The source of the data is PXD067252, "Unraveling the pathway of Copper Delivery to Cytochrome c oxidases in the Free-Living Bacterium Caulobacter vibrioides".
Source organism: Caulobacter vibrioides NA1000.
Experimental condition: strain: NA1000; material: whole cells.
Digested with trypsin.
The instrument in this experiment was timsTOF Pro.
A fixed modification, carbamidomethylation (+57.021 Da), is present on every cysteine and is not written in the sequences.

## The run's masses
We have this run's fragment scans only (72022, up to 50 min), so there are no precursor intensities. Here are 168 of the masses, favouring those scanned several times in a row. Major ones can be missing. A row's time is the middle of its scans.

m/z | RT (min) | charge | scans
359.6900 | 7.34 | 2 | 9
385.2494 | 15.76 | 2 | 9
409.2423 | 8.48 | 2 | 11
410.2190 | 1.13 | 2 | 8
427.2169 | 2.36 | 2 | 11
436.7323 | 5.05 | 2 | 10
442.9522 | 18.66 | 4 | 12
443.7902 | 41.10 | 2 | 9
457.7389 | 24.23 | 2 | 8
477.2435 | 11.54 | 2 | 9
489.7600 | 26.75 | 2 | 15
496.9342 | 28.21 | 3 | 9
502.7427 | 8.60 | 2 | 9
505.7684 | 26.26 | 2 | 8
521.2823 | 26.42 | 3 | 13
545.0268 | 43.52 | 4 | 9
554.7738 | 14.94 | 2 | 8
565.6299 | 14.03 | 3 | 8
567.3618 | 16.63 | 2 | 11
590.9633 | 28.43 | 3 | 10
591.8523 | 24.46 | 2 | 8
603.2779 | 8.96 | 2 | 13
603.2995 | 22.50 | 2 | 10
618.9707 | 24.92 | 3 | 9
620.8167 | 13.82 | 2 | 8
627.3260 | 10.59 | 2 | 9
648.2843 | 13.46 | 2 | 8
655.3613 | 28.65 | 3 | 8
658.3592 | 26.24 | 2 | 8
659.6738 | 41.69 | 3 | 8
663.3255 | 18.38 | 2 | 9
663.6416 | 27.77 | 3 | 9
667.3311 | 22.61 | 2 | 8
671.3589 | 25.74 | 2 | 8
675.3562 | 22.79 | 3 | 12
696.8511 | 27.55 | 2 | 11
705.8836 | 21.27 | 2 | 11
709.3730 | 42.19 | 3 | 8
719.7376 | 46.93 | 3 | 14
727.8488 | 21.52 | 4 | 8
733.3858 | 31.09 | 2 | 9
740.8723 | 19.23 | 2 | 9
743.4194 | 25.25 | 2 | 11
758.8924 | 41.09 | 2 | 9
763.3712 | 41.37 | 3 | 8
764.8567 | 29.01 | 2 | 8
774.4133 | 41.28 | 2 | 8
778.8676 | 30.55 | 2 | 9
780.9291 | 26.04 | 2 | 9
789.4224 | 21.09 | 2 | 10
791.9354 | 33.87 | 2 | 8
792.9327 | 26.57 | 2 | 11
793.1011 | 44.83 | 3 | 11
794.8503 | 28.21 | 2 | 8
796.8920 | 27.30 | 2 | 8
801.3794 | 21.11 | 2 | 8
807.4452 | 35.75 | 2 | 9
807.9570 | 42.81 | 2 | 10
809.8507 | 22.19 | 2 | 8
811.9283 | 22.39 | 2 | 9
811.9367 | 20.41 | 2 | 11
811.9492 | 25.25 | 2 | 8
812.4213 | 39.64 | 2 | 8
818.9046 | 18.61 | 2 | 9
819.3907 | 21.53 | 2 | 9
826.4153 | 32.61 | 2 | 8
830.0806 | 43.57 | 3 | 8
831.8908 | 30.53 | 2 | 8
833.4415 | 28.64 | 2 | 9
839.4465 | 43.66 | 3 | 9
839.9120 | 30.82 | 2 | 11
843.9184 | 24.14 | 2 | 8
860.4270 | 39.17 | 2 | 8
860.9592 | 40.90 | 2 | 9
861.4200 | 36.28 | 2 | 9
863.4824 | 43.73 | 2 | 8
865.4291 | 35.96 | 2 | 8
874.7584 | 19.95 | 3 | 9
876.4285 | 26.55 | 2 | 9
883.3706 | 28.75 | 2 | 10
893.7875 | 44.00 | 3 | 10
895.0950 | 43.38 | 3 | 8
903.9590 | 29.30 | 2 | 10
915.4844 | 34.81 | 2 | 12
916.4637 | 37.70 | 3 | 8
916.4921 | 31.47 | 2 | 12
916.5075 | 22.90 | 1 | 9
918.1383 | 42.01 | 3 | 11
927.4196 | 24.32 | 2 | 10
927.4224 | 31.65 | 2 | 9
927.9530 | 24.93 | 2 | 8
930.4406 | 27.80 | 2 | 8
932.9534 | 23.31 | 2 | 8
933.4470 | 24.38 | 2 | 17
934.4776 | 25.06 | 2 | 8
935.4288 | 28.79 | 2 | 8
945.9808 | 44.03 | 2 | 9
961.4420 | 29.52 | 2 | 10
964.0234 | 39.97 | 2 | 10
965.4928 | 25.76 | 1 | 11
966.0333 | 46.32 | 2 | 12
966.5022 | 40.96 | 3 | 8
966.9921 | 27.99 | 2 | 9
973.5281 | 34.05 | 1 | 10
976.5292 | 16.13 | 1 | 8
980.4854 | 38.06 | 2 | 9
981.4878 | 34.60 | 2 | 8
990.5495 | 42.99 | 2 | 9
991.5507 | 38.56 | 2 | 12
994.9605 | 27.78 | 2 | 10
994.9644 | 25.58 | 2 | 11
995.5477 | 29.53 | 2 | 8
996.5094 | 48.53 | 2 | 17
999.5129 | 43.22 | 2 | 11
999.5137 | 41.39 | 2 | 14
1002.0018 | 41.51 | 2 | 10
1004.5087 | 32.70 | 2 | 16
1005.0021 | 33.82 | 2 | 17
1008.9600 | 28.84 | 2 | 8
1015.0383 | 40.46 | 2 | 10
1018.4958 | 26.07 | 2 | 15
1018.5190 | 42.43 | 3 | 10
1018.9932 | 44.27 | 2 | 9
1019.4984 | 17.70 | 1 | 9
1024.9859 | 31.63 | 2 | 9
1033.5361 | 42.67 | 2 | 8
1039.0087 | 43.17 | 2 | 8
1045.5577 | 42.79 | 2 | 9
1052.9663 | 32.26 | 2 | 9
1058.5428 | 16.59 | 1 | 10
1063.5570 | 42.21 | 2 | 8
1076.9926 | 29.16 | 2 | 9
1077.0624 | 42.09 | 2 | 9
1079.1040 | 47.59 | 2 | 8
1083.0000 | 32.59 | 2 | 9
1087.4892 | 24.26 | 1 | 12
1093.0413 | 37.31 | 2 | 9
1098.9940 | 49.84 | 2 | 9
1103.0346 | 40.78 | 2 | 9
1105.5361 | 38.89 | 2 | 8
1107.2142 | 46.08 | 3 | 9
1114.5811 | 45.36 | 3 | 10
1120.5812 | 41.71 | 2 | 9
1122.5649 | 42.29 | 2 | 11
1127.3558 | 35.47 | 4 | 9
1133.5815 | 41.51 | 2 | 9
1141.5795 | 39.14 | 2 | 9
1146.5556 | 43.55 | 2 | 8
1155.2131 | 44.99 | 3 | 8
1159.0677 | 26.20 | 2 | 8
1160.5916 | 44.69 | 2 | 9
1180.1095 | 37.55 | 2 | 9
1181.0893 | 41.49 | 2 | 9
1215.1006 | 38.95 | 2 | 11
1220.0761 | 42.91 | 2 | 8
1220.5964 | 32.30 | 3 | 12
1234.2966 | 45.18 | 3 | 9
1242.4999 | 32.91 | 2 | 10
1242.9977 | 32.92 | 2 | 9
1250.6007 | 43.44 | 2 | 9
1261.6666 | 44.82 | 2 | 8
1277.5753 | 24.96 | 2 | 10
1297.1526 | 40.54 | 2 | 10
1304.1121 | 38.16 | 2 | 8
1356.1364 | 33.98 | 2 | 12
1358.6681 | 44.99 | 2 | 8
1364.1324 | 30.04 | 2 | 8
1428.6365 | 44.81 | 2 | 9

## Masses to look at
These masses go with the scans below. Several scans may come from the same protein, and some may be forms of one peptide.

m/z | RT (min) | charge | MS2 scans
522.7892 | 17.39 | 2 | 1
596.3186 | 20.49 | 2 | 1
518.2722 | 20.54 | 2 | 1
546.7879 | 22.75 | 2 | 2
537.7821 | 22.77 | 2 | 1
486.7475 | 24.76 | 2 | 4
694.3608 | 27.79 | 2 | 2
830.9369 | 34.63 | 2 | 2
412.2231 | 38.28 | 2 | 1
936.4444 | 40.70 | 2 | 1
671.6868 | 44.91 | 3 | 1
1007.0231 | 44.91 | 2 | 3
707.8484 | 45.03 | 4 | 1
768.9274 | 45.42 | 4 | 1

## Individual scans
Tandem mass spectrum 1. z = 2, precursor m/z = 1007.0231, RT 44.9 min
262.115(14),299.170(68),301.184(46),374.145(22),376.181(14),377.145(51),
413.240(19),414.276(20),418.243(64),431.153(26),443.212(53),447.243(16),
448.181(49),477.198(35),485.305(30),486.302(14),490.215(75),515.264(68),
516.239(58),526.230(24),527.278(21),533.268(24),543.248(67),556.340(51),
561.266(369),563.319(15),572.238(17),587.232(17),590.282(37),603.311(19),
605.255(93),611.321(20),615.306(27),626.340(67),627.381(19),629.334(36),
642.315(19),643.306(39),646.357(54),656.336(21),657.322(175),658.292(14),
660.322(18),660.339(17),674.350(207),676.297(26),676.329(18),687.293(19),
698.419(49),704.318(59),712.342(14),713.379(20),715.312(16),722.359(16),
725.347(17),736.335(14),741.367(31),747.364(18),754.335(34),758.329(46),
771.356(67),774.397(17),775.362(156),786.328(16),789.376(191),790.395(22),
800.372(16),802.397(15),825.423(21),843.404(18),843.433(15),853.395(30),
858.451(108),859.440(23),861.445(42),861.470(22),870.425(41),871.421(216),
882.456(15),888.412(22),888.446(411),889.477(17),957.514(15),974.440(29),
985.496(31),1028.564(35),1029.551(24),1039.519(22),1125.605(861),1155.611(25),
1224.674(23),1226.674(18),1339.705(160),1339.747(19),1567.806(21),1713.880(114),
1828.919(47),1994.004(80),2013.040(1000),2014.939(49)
Peaks accounted for: 299.170 b3, 301.184 y3, 374.145 internal CAAA, 377.145 internal NFD, 414.276 y4, 443.212 internal DIDV, 448.181 internal ANFD, 485.305 y5, 533.268 a5, 543.248 b5-H2O, 556.340 y6, 561.266 b5, 627.381 y7, 646.357 a6, 656.336 b6-H2O, 657.322 b6-NH3, 674.350 b6, 698.419 y8, 771.356 b7-H2O, 789.376 b7, 858.451 y9, 870.425 b8-H2O, 871.421 b8-NH3, 888.446 b8, 957.514 y10, 985.496 b9, 1028.564 y11, 1039.519 b10-NH3, 1125.605 y12, 1155.611 b11, 1224.674 y13, 1339.705 y14, 1567.806 y16, 1828.919 y18, 2013.040 precursor
Peptide candidates:
1. LANFDIDVPAVCAAAALGPK	high
Protein: Histidinol-phosphate aminotransferase 2 (hisC2, Q9A5B6)

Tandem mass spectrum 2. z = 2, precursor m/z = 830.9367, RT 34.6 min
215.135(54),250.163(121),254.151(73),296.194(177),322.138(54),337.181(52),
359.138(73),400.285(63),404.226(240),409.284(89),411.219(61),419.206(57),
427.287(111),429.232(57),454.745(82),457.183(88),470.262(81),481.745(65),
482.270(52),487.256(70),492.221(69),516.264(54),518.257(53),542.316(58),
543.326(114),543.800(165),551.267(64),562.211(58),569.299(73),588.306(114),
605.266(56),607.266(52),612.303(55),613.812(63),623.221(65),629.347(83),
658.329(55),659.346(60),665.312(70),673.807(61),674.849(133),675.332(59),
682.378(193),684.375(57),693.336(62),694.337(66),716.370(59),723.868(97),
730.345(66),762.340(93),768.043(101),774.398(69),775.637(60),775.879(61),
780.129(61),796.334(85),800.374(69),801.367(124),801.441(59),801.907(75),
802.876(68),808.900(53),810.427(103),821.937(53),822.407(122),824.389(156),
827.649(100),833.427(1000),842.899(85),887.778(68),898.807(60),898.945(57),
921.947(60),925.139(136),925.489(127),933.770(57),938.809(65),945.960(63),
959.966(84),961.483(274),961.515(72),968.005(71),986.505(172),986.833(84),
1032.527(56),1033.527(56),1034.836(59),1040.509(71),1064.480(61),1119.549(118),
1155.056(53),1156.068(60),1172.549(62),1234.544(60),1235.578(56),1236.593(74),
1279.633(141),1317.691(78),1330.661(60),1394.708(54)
Peaks accounted for: 215.135 b2, 296.194 b3-H2O, 404.226 y4, 409.284 b4-H2O, 427.287 b4, 429.232 internal TVID, 542.316 b5, 551.267 y11-H2O++, 629.347 b6, 682.378 b7-H2O, 723.868 y14++, 774.398 y15++, 810.427 b8-H2O, 821.937 precursor-H2O++, 822.407 precursor-NH3++, 833.427 y8, 925.489 b9, 961.483 y9, 1032.527 y10, 1033.527 y10 13C, 1119.549 y11, 1330.661 y13-NH3
Peptide candidates:
1. ITVIDSAQPNAFATGR	high
Protein: Protease HtpX homolog (htpX, B8H051)

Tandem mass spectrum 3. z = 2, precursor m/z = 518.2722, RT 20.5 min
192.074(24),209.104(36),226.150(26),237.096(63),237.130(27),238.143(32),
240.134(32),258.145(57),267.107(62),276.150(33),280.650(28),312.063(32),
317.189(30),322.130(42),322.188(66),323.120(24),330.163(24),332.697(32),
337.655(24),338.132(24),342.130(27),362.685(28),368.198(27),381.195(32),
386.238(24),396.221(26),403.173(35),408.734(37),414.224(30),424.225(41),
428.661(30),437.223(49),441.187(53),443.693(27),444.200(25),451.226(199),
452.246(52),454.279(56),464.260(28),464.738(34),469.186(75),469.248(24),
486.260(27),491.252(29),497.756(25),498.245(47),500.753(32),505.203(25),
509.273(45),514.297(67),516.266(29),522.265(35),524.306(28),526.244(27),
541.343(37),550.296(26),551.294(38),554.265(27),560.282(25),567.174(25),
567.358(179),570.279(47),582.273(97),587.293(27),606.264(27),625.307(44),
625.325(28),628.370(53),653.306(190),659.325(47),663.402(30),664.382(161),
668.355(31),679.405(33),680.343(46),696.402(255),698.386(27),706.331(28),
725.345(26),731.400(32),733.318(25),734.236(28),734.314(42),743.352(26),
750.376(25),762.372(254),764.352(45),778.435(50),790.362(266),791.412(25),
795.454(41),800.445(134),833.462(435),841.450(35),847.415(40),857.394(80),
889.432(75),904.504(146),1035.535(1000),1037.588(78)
Peaks accounted for: 322.130 b3-H2O, 322.188 internal LAH, 441.187 a4, 451.226 internal AHEL, 454.279 y4, 469.186 b4, 509.273 precursor-H2O++, 567.358 y5, 582.273 b5, 625.307 a6, 653.306 b6, 696.402 y6, 762.372 a7, 790.362 b7, 833.462 y7, 889.432 b8, 904.504 y8, 1035.535 precursor
Peptide candidates:
1. MAHELAHVK	high
Protein: Protease HtpX homolog (htpX, B8H051)

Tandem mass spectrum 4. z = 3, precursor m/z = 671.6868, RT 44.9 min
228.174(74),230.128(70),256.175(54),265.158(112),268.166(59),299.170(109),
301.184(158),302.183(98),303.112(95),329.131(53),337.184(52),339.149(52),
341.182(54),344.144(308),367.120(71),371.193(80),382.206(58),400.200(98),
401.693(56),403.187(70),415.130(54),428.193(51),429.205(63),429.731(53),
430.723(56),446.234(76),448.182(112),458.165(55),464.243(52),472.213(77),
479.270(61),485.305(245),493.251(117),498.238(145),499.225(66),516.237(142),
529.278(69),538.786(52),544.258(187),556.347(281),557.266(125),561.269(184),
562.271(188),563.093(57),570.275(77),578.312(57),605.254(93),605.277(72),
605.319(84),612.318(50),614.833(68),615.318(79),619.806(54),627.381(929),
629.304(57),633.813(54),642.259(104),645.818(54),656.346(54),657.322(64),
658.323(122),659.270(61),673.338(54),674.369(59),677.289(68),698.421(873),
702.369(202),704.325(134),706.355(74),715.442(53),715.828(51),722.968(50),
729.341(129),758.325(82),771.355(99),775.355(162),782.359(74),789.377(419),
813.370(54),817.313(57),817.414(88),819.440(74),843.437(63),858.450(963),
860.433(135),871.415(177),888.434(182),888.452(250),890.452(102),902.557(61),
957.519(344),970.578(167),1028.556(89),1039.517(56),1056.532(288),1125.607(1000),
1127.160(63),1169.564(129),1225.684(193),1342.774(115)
Same neutral mass as scan 1, at another charge and at about the same time. Shared peaks include that scan's y5, y6, y7, y8, y9, y10, y11 and y12.
Peaks accounted for: 268.166 internal VPA, 299.170 b3, 301.184 y3, 303.112 internal CAA, 344.144 internal DID, 429.205 b4-NH3, 429.731 y9++, 446.234 b4, 448.182 internal ANFD, 479.270 y10++, 485.305 y5, 556.347 y6, 561.269 b5, 570.275 internal PAVCAA, 627.381 y7, 656.346 b6-H2O, 657.322 b6-NH3, 698.421 y8, 771.355 b7-H2O, 789.377 b7, 858.450 y9, 871.415 b8-NH3, 888.452 b8, 957.519 y10, 1028.556 y11, 1039.517 b10-NH3, 1056.532 b10, 1125.607 y12
Peptide candidates:
1. LANFDIDVPAVCAAAALGPK	high
Protein: Histidinol-phosphate aminotransferase 2 (hisC2, Q9A5B6)

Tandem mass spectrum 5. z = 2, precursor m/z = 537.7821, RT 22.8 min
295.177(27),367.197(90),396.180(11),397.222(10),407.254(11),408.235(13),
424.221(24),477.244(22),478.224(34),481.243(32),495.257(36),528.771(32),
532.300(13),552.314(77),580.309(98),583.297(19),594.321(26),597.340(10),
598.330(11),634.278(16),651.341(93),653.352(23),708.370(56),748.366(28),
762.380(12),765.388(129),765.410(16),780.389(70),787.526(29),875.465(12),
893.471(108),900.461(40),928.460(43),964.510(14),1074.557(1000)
Peaks accounted for: no assignments
Peptide candidates: unassigned

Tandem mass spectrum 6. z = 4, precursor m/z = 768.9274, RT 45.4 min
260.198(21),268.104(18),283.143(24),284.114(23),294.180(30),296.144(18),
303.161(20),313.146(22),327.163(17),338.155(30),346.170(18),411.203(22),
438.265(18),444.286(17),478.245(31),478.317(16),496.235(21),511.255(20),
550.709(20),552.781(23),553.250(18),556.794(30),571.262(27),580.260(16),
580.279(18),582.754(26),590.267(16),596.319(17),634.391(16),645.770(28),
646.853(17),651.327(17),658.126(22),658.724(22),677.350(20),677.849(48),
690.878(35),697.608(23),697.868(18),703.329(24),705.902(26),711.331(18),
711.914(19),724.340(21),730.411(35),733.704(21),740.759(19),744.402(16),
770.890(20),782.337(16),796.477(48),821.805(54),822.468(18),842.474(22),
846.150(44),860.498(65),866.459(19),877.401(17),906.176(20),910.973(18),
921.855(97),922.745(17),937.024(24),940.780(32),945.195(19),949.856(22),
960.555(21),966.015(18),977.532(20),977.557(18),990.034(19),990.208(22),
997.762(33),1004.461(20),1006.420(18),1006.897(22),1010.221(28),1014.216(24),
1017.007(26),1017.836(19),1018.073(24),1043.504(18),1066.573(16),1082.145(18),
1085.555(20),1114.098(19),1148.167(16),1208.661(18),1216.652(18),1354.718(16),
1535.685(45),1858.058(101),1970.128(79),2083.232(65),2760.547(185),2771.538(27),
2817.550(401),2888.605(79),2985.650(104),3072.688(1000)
Peaks accounted for: 313.146 b4, 677.350 b14++, 711.331 b8, 740.759 y20+++, 744.402 y7, 796.477 y15++, 821.805 y23+++, 860.498 y16++, 1085.555 b12-H2O, 1216.652 b13, 1970.128 y18, 2083.232 y19, 2760.547 y26, 2817.550 y27, 2888.605 y28, 2985.650 y29, 3072.688 precursor
Peptide candidates:
1. SPAGPEATAAHLLHQGLIIRPTPVAGGWVR	fairly high
Protein: Histidinol-phosphate aminotransferase 2 (hisC2, Q9A5B6)

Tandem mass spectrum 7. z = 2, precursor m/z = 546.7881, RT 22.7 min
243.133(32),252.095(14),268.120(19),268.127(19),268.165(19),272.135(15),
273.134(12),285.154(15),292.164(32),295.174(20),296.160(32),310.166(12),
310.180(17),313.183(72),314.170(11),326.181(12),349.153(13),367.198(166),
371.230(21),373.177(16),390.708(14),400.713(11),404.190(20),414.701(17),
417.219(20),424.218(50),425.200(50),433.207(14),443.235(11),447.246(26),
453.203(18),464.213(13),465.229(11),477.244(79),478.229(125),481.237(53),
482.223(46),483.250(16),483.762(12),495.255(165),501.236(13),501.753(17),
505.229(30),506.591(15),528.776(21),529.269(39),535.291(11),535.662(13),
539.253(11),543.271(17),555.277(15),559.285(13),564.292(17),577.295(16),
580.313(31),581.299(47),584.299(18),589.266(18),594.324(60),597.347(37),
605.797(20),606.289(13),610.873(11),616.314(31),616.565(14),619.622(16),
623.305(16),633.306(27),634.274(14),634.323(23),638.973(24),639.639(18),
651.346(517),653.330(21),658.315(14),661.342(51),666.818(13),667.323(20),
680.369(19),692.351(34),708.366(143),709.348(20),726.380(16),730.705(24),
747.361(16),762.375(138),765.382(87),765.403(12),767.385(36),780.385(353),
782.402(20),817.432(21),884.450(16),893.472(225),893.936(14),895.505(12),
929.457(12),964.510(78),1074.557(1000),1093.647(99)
Peaks accounted for: 243.133 internal LE, 285.154 internal GVQ, 292.164 y2-H2O, 295.174 b3-H2O, 296.160 b3-NH3, 310.180 y2, 313.183 b3, 314.170 internal ALE, 326.181 y6++, 349.153 internal QGY, 367.198 y3, 424.218 b4-H2O, 425.200 b4-NH3, 447.246 y8++, 477.244 y4-H2O, 478.229 y4-NH3, 481.237 b5-H2O, 482.223 b5-NH3, 495.255 y4, 577.295 y5-NH3, 580.313 b6-H2O, 581.299 b6-NH3, 594.324 y5, 634.323 y6-NH3, 651.346 y6, 708.366 b7-H2O, 709.348 b7-NH3, 726.380 b7, 762.375 y7-H2O, 765.382 b8-H2O, 780.385 y7, 893.472 y8, 964.510 y9
Peptide candidates:
1. QALEGVQGYK	high
Protein: Histidinol-phosphate aminotransferase 2 (hisC2, Q9A5B6)

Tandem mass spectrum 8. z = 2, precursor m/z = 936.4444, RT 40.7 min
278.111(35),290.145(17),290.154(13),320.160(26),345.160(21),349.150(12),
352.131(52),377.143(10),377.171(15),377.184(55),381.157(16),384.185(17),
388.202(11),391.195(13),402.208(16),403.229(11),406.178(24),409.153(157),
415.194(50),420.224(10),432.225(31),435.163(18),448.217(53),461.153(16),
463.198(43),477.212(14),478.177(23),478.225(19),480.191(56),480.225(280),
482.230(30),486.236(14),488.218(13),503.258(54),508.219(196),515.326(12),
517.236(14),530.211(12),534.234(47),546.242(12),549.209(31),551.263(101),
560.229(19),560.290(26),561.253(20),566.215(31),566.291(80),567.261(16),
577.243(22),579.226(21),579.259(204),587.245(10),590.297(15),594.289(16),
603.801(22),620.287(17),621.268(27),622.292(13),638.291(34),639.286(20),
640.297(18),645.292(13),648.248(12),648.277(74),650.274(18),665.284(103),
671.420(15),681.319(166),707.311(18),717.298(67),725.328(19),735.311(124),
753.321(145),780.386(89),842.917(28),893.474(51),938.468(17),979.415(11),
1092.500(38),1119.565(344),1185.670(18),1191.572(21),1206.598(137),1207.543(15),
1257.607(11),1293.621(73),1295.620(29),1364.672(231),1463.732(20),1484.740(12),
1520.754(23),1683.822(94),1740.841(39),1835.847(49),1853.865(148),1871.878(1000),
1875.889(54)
Peaks accounted for: 278.111 internal GYG, 290.145 y2, 320.160 internal YGV, 352.131 b3, 381.157 a4, 391.195 internal YGVA, 403.229 y3, 409.153 b4, 480.225 a5, 508.219 b5, 551.263 a6, 560.290 y9++, 566.291 y4, 579.259 b6, 603.801 y10++, 648.277 b7-H2O, 681.319 y5, 725.328 a8, 735.311 b8-H2O, 753.321 b8, 780.386 y6, 893.474 y7, 979.415 b10, 1092.500 b11, 1119.565 y9, 1191.572 b12, 1206.598 y10, 1293.621 y11, 1364.672 y12, 1463.732 y13, 1520.754 y14, 1683.822 y15, 1740.841 y16, 1871.878 precursor
Peptide candidates:
1. MGYGVASSPELVDYLDR	high
Protein: Histidinol-phosphate aminotransferase 2 (hisC2, Q9A5B6)

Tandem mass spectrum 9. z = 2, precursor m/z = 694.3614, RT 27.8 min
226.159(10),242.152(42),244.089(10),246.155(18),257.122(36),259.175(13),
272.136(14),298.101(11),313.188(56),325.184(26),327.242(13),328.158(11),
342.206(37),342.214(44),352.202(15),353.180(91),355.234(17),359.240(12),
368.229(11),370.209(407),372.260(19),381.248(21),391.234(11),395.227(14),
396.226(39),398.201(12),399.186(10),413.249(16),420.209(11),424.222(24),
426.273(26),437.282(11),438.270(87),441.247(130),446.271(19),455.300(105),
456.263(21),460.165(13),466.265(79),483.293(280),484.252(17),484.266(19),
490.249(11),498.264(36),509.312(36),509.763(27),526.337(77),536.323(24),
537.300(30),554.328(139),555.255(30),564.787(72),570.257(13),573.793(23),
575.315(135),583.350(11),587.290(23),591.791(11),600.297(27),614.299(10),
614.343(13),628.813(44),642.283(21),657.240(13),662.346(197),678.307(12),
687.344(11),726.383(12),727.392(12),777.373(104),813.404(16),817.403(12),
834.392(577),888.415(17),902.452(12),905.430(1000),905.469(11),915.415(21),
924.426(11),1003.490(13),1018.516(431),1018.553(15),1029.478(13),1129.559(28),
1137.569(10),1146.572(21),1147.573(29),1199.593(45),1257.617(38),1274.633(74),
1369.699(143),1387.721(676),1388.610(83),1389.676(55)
Peaks accounted for: 242.152 b3, 246.155 y2, 313.188 internal AQI, 342.214 y3-NH3, 352.202 b4-H2O, 353.180 b4-NH3, 359.240 y3, 370.209 b4, 446.271 y4, 455.300 a5, 466.265 b5-NH3, 483.293 b5, 509.763 y10++, 526.337 a6, 536.323 b6-H2O, 537.300 b6-NH3, 554.328 b6, 564.787 y11-H2O++, 573.793 y11++, 575.315 y5, 600.297 y12-H2O++, 628.813 y13-H2O++, 662.346 y6, 726.383 b8, 777.373 y7, 813.404 b9, 834.392 y8, 888.415 y9-NH3, 905.430 y9, 924.426 b10-H2O, 1018.516 y10, 1029.478 b11, 1129.559 y11-NH3, 1146.572 y11, 1147.573 y11 13C, 1199.593 y12-H2O, 1257.617 y13-NH3, 1274.633 y13, 1387.721 precursor
Peptide candidates:
1. IGAQIAGDSESLAR	high
Protein: Protease HtpX homolog (htpX, B8H051)

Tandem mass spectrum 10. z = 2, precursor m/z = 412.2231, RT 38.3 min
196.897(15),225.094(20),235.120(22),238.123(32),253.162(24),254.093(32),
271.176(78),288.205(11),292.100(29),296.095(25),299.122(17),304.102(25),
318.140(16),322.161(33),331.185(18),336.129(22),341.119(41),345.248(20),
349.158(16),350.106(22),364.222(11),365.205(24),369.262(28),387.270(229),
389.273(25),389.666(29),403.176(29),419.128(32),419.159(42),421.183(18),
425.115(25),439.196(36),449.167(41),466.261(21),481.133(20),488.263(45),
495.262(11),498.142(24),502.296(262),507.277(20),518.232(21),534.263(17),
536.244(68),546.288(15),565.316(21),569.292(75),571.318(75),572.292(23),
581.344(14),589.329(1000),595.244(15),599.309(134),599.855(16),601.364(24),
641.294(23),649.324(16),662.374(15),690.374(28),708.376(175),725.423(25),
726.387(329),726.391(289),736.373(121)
Peaks accounted for: 235.120 b2, 271.176 y2-NH3, 288.205 y2, 369.262 y3-H2O, 387.270 y3, 439.196 internal HSDV, 502.296 y4, 518.232 b5-H2O, 536.244 b5, 571.318 y5-H2O, 589.329 y5, 649.324 b6, 708.376 y6-H2O, 726.391 y6
Peptide candidates:
1. PHSDVLR	high
Protein: Histidinol-phosphate aminotransferase 2 (hisC2, Q9A5B6)

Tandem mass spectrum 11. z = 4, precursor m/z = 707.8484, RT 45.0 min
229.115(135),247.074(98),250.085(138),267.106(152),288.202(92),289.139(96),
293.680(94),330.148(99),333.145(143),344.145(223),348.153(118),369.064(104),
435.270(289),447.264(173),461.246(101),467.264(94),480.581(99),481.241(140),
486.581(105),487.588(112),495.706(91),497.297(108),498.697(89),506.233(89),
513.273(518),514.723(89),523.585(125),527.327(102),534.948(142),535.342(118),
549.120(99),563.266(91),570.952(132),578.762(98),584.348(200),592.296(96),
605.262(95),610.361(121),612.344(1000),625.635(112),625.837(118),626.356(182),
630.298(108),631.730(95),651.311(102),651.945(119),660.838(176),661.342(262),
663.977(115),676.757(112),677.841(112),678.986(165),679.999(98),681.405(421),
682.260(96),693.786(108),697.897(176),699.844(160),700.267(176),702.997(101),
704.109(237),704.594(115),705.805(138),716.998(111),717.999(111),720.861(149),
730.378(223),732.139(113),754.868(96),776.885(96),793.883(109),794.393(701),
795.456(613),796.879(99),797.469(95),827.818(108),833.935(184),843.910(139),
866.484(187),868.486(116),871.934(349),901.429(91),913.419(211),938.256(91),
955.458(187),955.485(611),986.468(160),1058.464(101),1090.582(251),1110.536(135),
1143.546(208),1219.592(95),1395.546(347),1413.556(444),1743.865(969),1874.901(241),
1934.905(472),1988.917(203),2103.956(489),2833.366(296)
Peaks accounted for: 288.202 y2, 344.145 internal LDD, 435.270 y3, 486.581 y12+++, 513.273 b5, 563.266 b11-H2O++, 584.348 a6, 612.344 b6, 660.838 y11++, 661.342 y11++ 13C, 681.405 y5, 720.861 y12-NH3++, 754.868 b14++, 793.883 y13++, 795.456 y6, 796.879 b15-NH3++, 866.484 y7, 871.934 y15++, 913.419 b17++, 955.485 b9, 986.468 y17-NH3++, 1090.582 y9, 1143.546 b11, 1988.917 y17, 2103.956 y18
Peptide candidates:
1. GRVEAVLDDMGVEHTESHANFVFLR	high
Protein: Histidinol-phosphate aminotransferase 2 (hisC2, Q9A5B6)

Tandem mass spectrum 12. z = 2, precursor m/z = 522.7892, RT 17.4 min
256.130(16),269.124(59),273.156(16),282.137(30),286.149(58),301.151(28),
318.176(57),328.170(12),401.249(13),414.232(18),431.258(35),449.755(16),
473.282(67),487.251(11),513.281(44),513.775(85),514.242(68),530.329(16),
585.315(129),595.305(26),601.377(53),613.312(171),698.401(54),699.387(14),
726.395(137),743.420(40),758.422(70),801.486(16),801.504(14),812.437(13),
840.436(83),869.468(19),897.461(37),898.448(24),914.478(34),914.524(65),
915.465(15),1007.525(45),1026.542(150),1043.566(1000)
Peaks accounted for: no assignments
Peptide candidates: no peptide assigned
Some peaks fit a peptide that may have been co-isolated: ERPMVINGK [z=2] - 286.149 b2, 318.176 y3, 431.258 y4, 514.242 b4, 530.329 y5, 613.312 b5, 726.395 b6, 758.422 y7, 840.436 b7, 897.461 b8, 914.524 y8

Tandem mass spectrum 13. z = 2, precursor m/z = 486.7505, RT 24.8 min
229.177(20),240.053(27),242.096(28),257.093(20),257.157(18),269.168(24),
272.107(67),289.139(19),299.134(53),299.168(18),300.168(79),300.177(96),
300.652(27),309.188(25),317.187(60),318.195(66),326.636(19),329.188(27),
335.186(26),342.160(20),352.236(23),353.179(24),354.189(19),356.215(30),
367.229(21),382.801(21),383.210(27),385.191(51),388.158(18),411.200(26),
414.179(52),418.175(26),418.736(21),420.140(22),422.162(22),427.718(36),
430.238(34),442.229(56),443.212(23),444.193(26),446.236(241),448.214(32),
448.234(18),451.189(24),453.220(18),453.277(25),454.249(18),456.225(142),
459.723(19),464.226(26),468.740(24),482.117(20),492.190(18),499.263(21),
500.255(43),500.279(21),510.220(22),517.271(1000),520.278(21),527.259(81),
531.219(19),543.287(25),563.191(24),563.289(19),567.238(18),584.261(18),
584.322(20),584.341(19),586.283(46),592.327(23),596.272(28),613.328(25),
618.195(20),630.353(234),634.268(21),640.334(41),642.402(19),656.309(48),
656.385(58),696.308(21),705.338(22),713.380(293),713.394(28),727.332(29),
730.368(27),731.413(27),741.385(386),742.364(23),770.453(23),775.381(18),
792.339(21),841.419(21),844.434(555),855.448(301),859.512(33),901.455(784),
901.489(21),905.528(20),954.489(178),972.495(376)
Peaks accounted for: 242.096 b3-H2O, 272.107 internal GMT[-18.0106], 300.168 y3-NH3, 317.187 y3, 385.191 internal GMT[-18.0106]L, 442.229 y9-H2O++, 446.236 y4, 456.225 b5, 499.263 y5-H2O, 517.271 y5, 527.259 b6, 613.328 y6-NH3, 630.353 y6, 656.309 b7, 713.394 y7, 727.332 b8, 844.434 y8, 901.455 y9, 972.495 precursor
Peptide candidates:
1. AGMT[-18.0106]LAEAAR	fairly high
Protein: Histidinol-phosphate aminotransferase 2 (hisC2, Q9A5B6)

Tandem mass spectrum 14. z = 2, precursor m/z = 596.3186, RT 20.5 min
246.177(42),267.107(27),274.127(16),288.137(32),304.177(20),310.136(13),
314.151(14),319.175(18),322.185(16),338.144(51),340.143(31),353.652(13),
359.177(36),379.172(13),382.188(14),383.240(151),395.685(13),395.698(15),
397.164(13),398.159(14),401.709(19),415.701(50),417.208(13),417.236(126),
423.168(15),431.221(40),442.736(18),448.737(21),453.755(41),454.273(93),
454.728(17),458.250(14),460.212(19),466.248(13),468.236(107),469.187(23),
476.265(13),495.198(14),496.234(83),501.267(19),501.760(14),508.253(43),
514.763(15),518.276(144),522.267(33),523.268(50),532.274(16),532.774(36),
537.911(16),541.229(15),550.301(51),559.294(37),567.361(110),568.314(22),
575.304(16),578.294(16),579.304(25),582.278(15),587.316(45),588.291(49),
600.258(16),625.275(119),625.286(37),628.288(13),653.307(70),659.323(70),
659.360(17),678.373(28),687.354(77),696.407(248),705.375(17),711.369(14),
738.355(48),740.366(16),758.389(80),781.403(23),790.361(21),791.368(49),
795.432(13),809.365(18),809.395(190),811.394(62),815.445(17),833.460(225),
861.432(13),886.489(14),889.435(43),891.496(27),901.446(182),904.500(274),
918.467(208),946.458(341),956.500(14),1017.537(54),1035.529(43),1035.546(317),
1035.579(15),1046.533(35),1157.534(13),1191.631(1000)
Against scan 3, the neutral mass is about 156.09 Da heavier. The peaks in common include scan 3's y4, y5, y6, y7 and y8. Shifted by that mass: that scan's b4 to 625.275 (b6 here), b5 to 738.355 (b7 here), b6 to 809.395 (b8 here), b7 to 946.458 (b9 here).
Peaks accounted for: 246.177 y2, 267.107 internal HE, 288.137 b3, 322.185 internal LAH, 338.144 internal AHE, 340.143 internal MAH, 359.177 b4, 383.240 y3, 417.236 y7++, 454.273 y4, 468.236 a5, 469.187 internal MAHE, 496.234 b5, 518.276 y9++, 523.268 b10++, 559.294 y10-NH3++, 567.361 y5, 587.316 precursor-H2O++, 625.275 b6, 696.407 y6, 738.355 b7, 781.403 a8, 809.395 b8, 815.445 y7-H2O, 833.460 y7, 886.489 y8-H2O, 904.500 y8, 918.467 a9, 946.458 b9, 1017.537 y9-H2O, 1035.546 y9, 1191.631 precursor
Peptide candidates:
1. GVMAHELAHVK	high
Protein: Protease HtpX homolog (htpX, B8H051)

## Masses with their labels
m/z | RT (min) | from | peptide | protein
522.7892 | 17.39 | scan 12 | unknown | -
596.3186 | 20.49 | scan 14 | GVMAHELAHVK | htpX
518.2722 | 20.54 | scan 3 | MAHELAHVK | htpX
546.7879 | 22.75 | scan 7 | QALEGVQGYK | hisC2
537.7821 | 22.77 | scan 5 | unknown | -
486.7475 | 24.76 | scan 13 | AGMT[-18.0106]LAEAAR | hisC2
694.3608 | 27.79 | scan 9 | IGAQIAGDSESLAR | htpX
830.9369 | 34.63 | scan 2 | ITVIDSAQPNAFATGR | htpX
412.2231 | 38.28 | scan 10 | PHSDVLR | hisC2
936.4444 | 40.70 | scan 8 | MGYGVASSPELVDYLDR | hisC2
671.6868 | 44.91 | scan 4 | LANFDIDVPAVCAAAALGPK | hisC2
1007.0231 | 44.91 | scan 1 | LANFDIDVPAVCAAAALGPK | hisC2
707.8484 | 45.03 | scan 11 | GRVEAVLDDMGVEHTESHANFVFLR | hisC2
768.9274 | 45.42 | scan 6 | SPAGPEATAAHLLHQGLIIRPTPVAGGWVR | hisC2

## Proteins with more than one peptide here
- Scans 1, 4, 6, 7, 8, 10, 11 and 13: 7 peptides of Histidinol-phosphate aminotransferase 2 (hisC2, Q9A5B6). These scans cover residues 24-43, 83-89, 154-173, 249-265 and 302-356 of its 378 residues.
- Scans 2, 3, 9 and 14: 4 peptides of Protease HtpX homolog (htpX, B8H051). These scans cover residues 91-106, 130-140 and 215-228 of its 316 residues.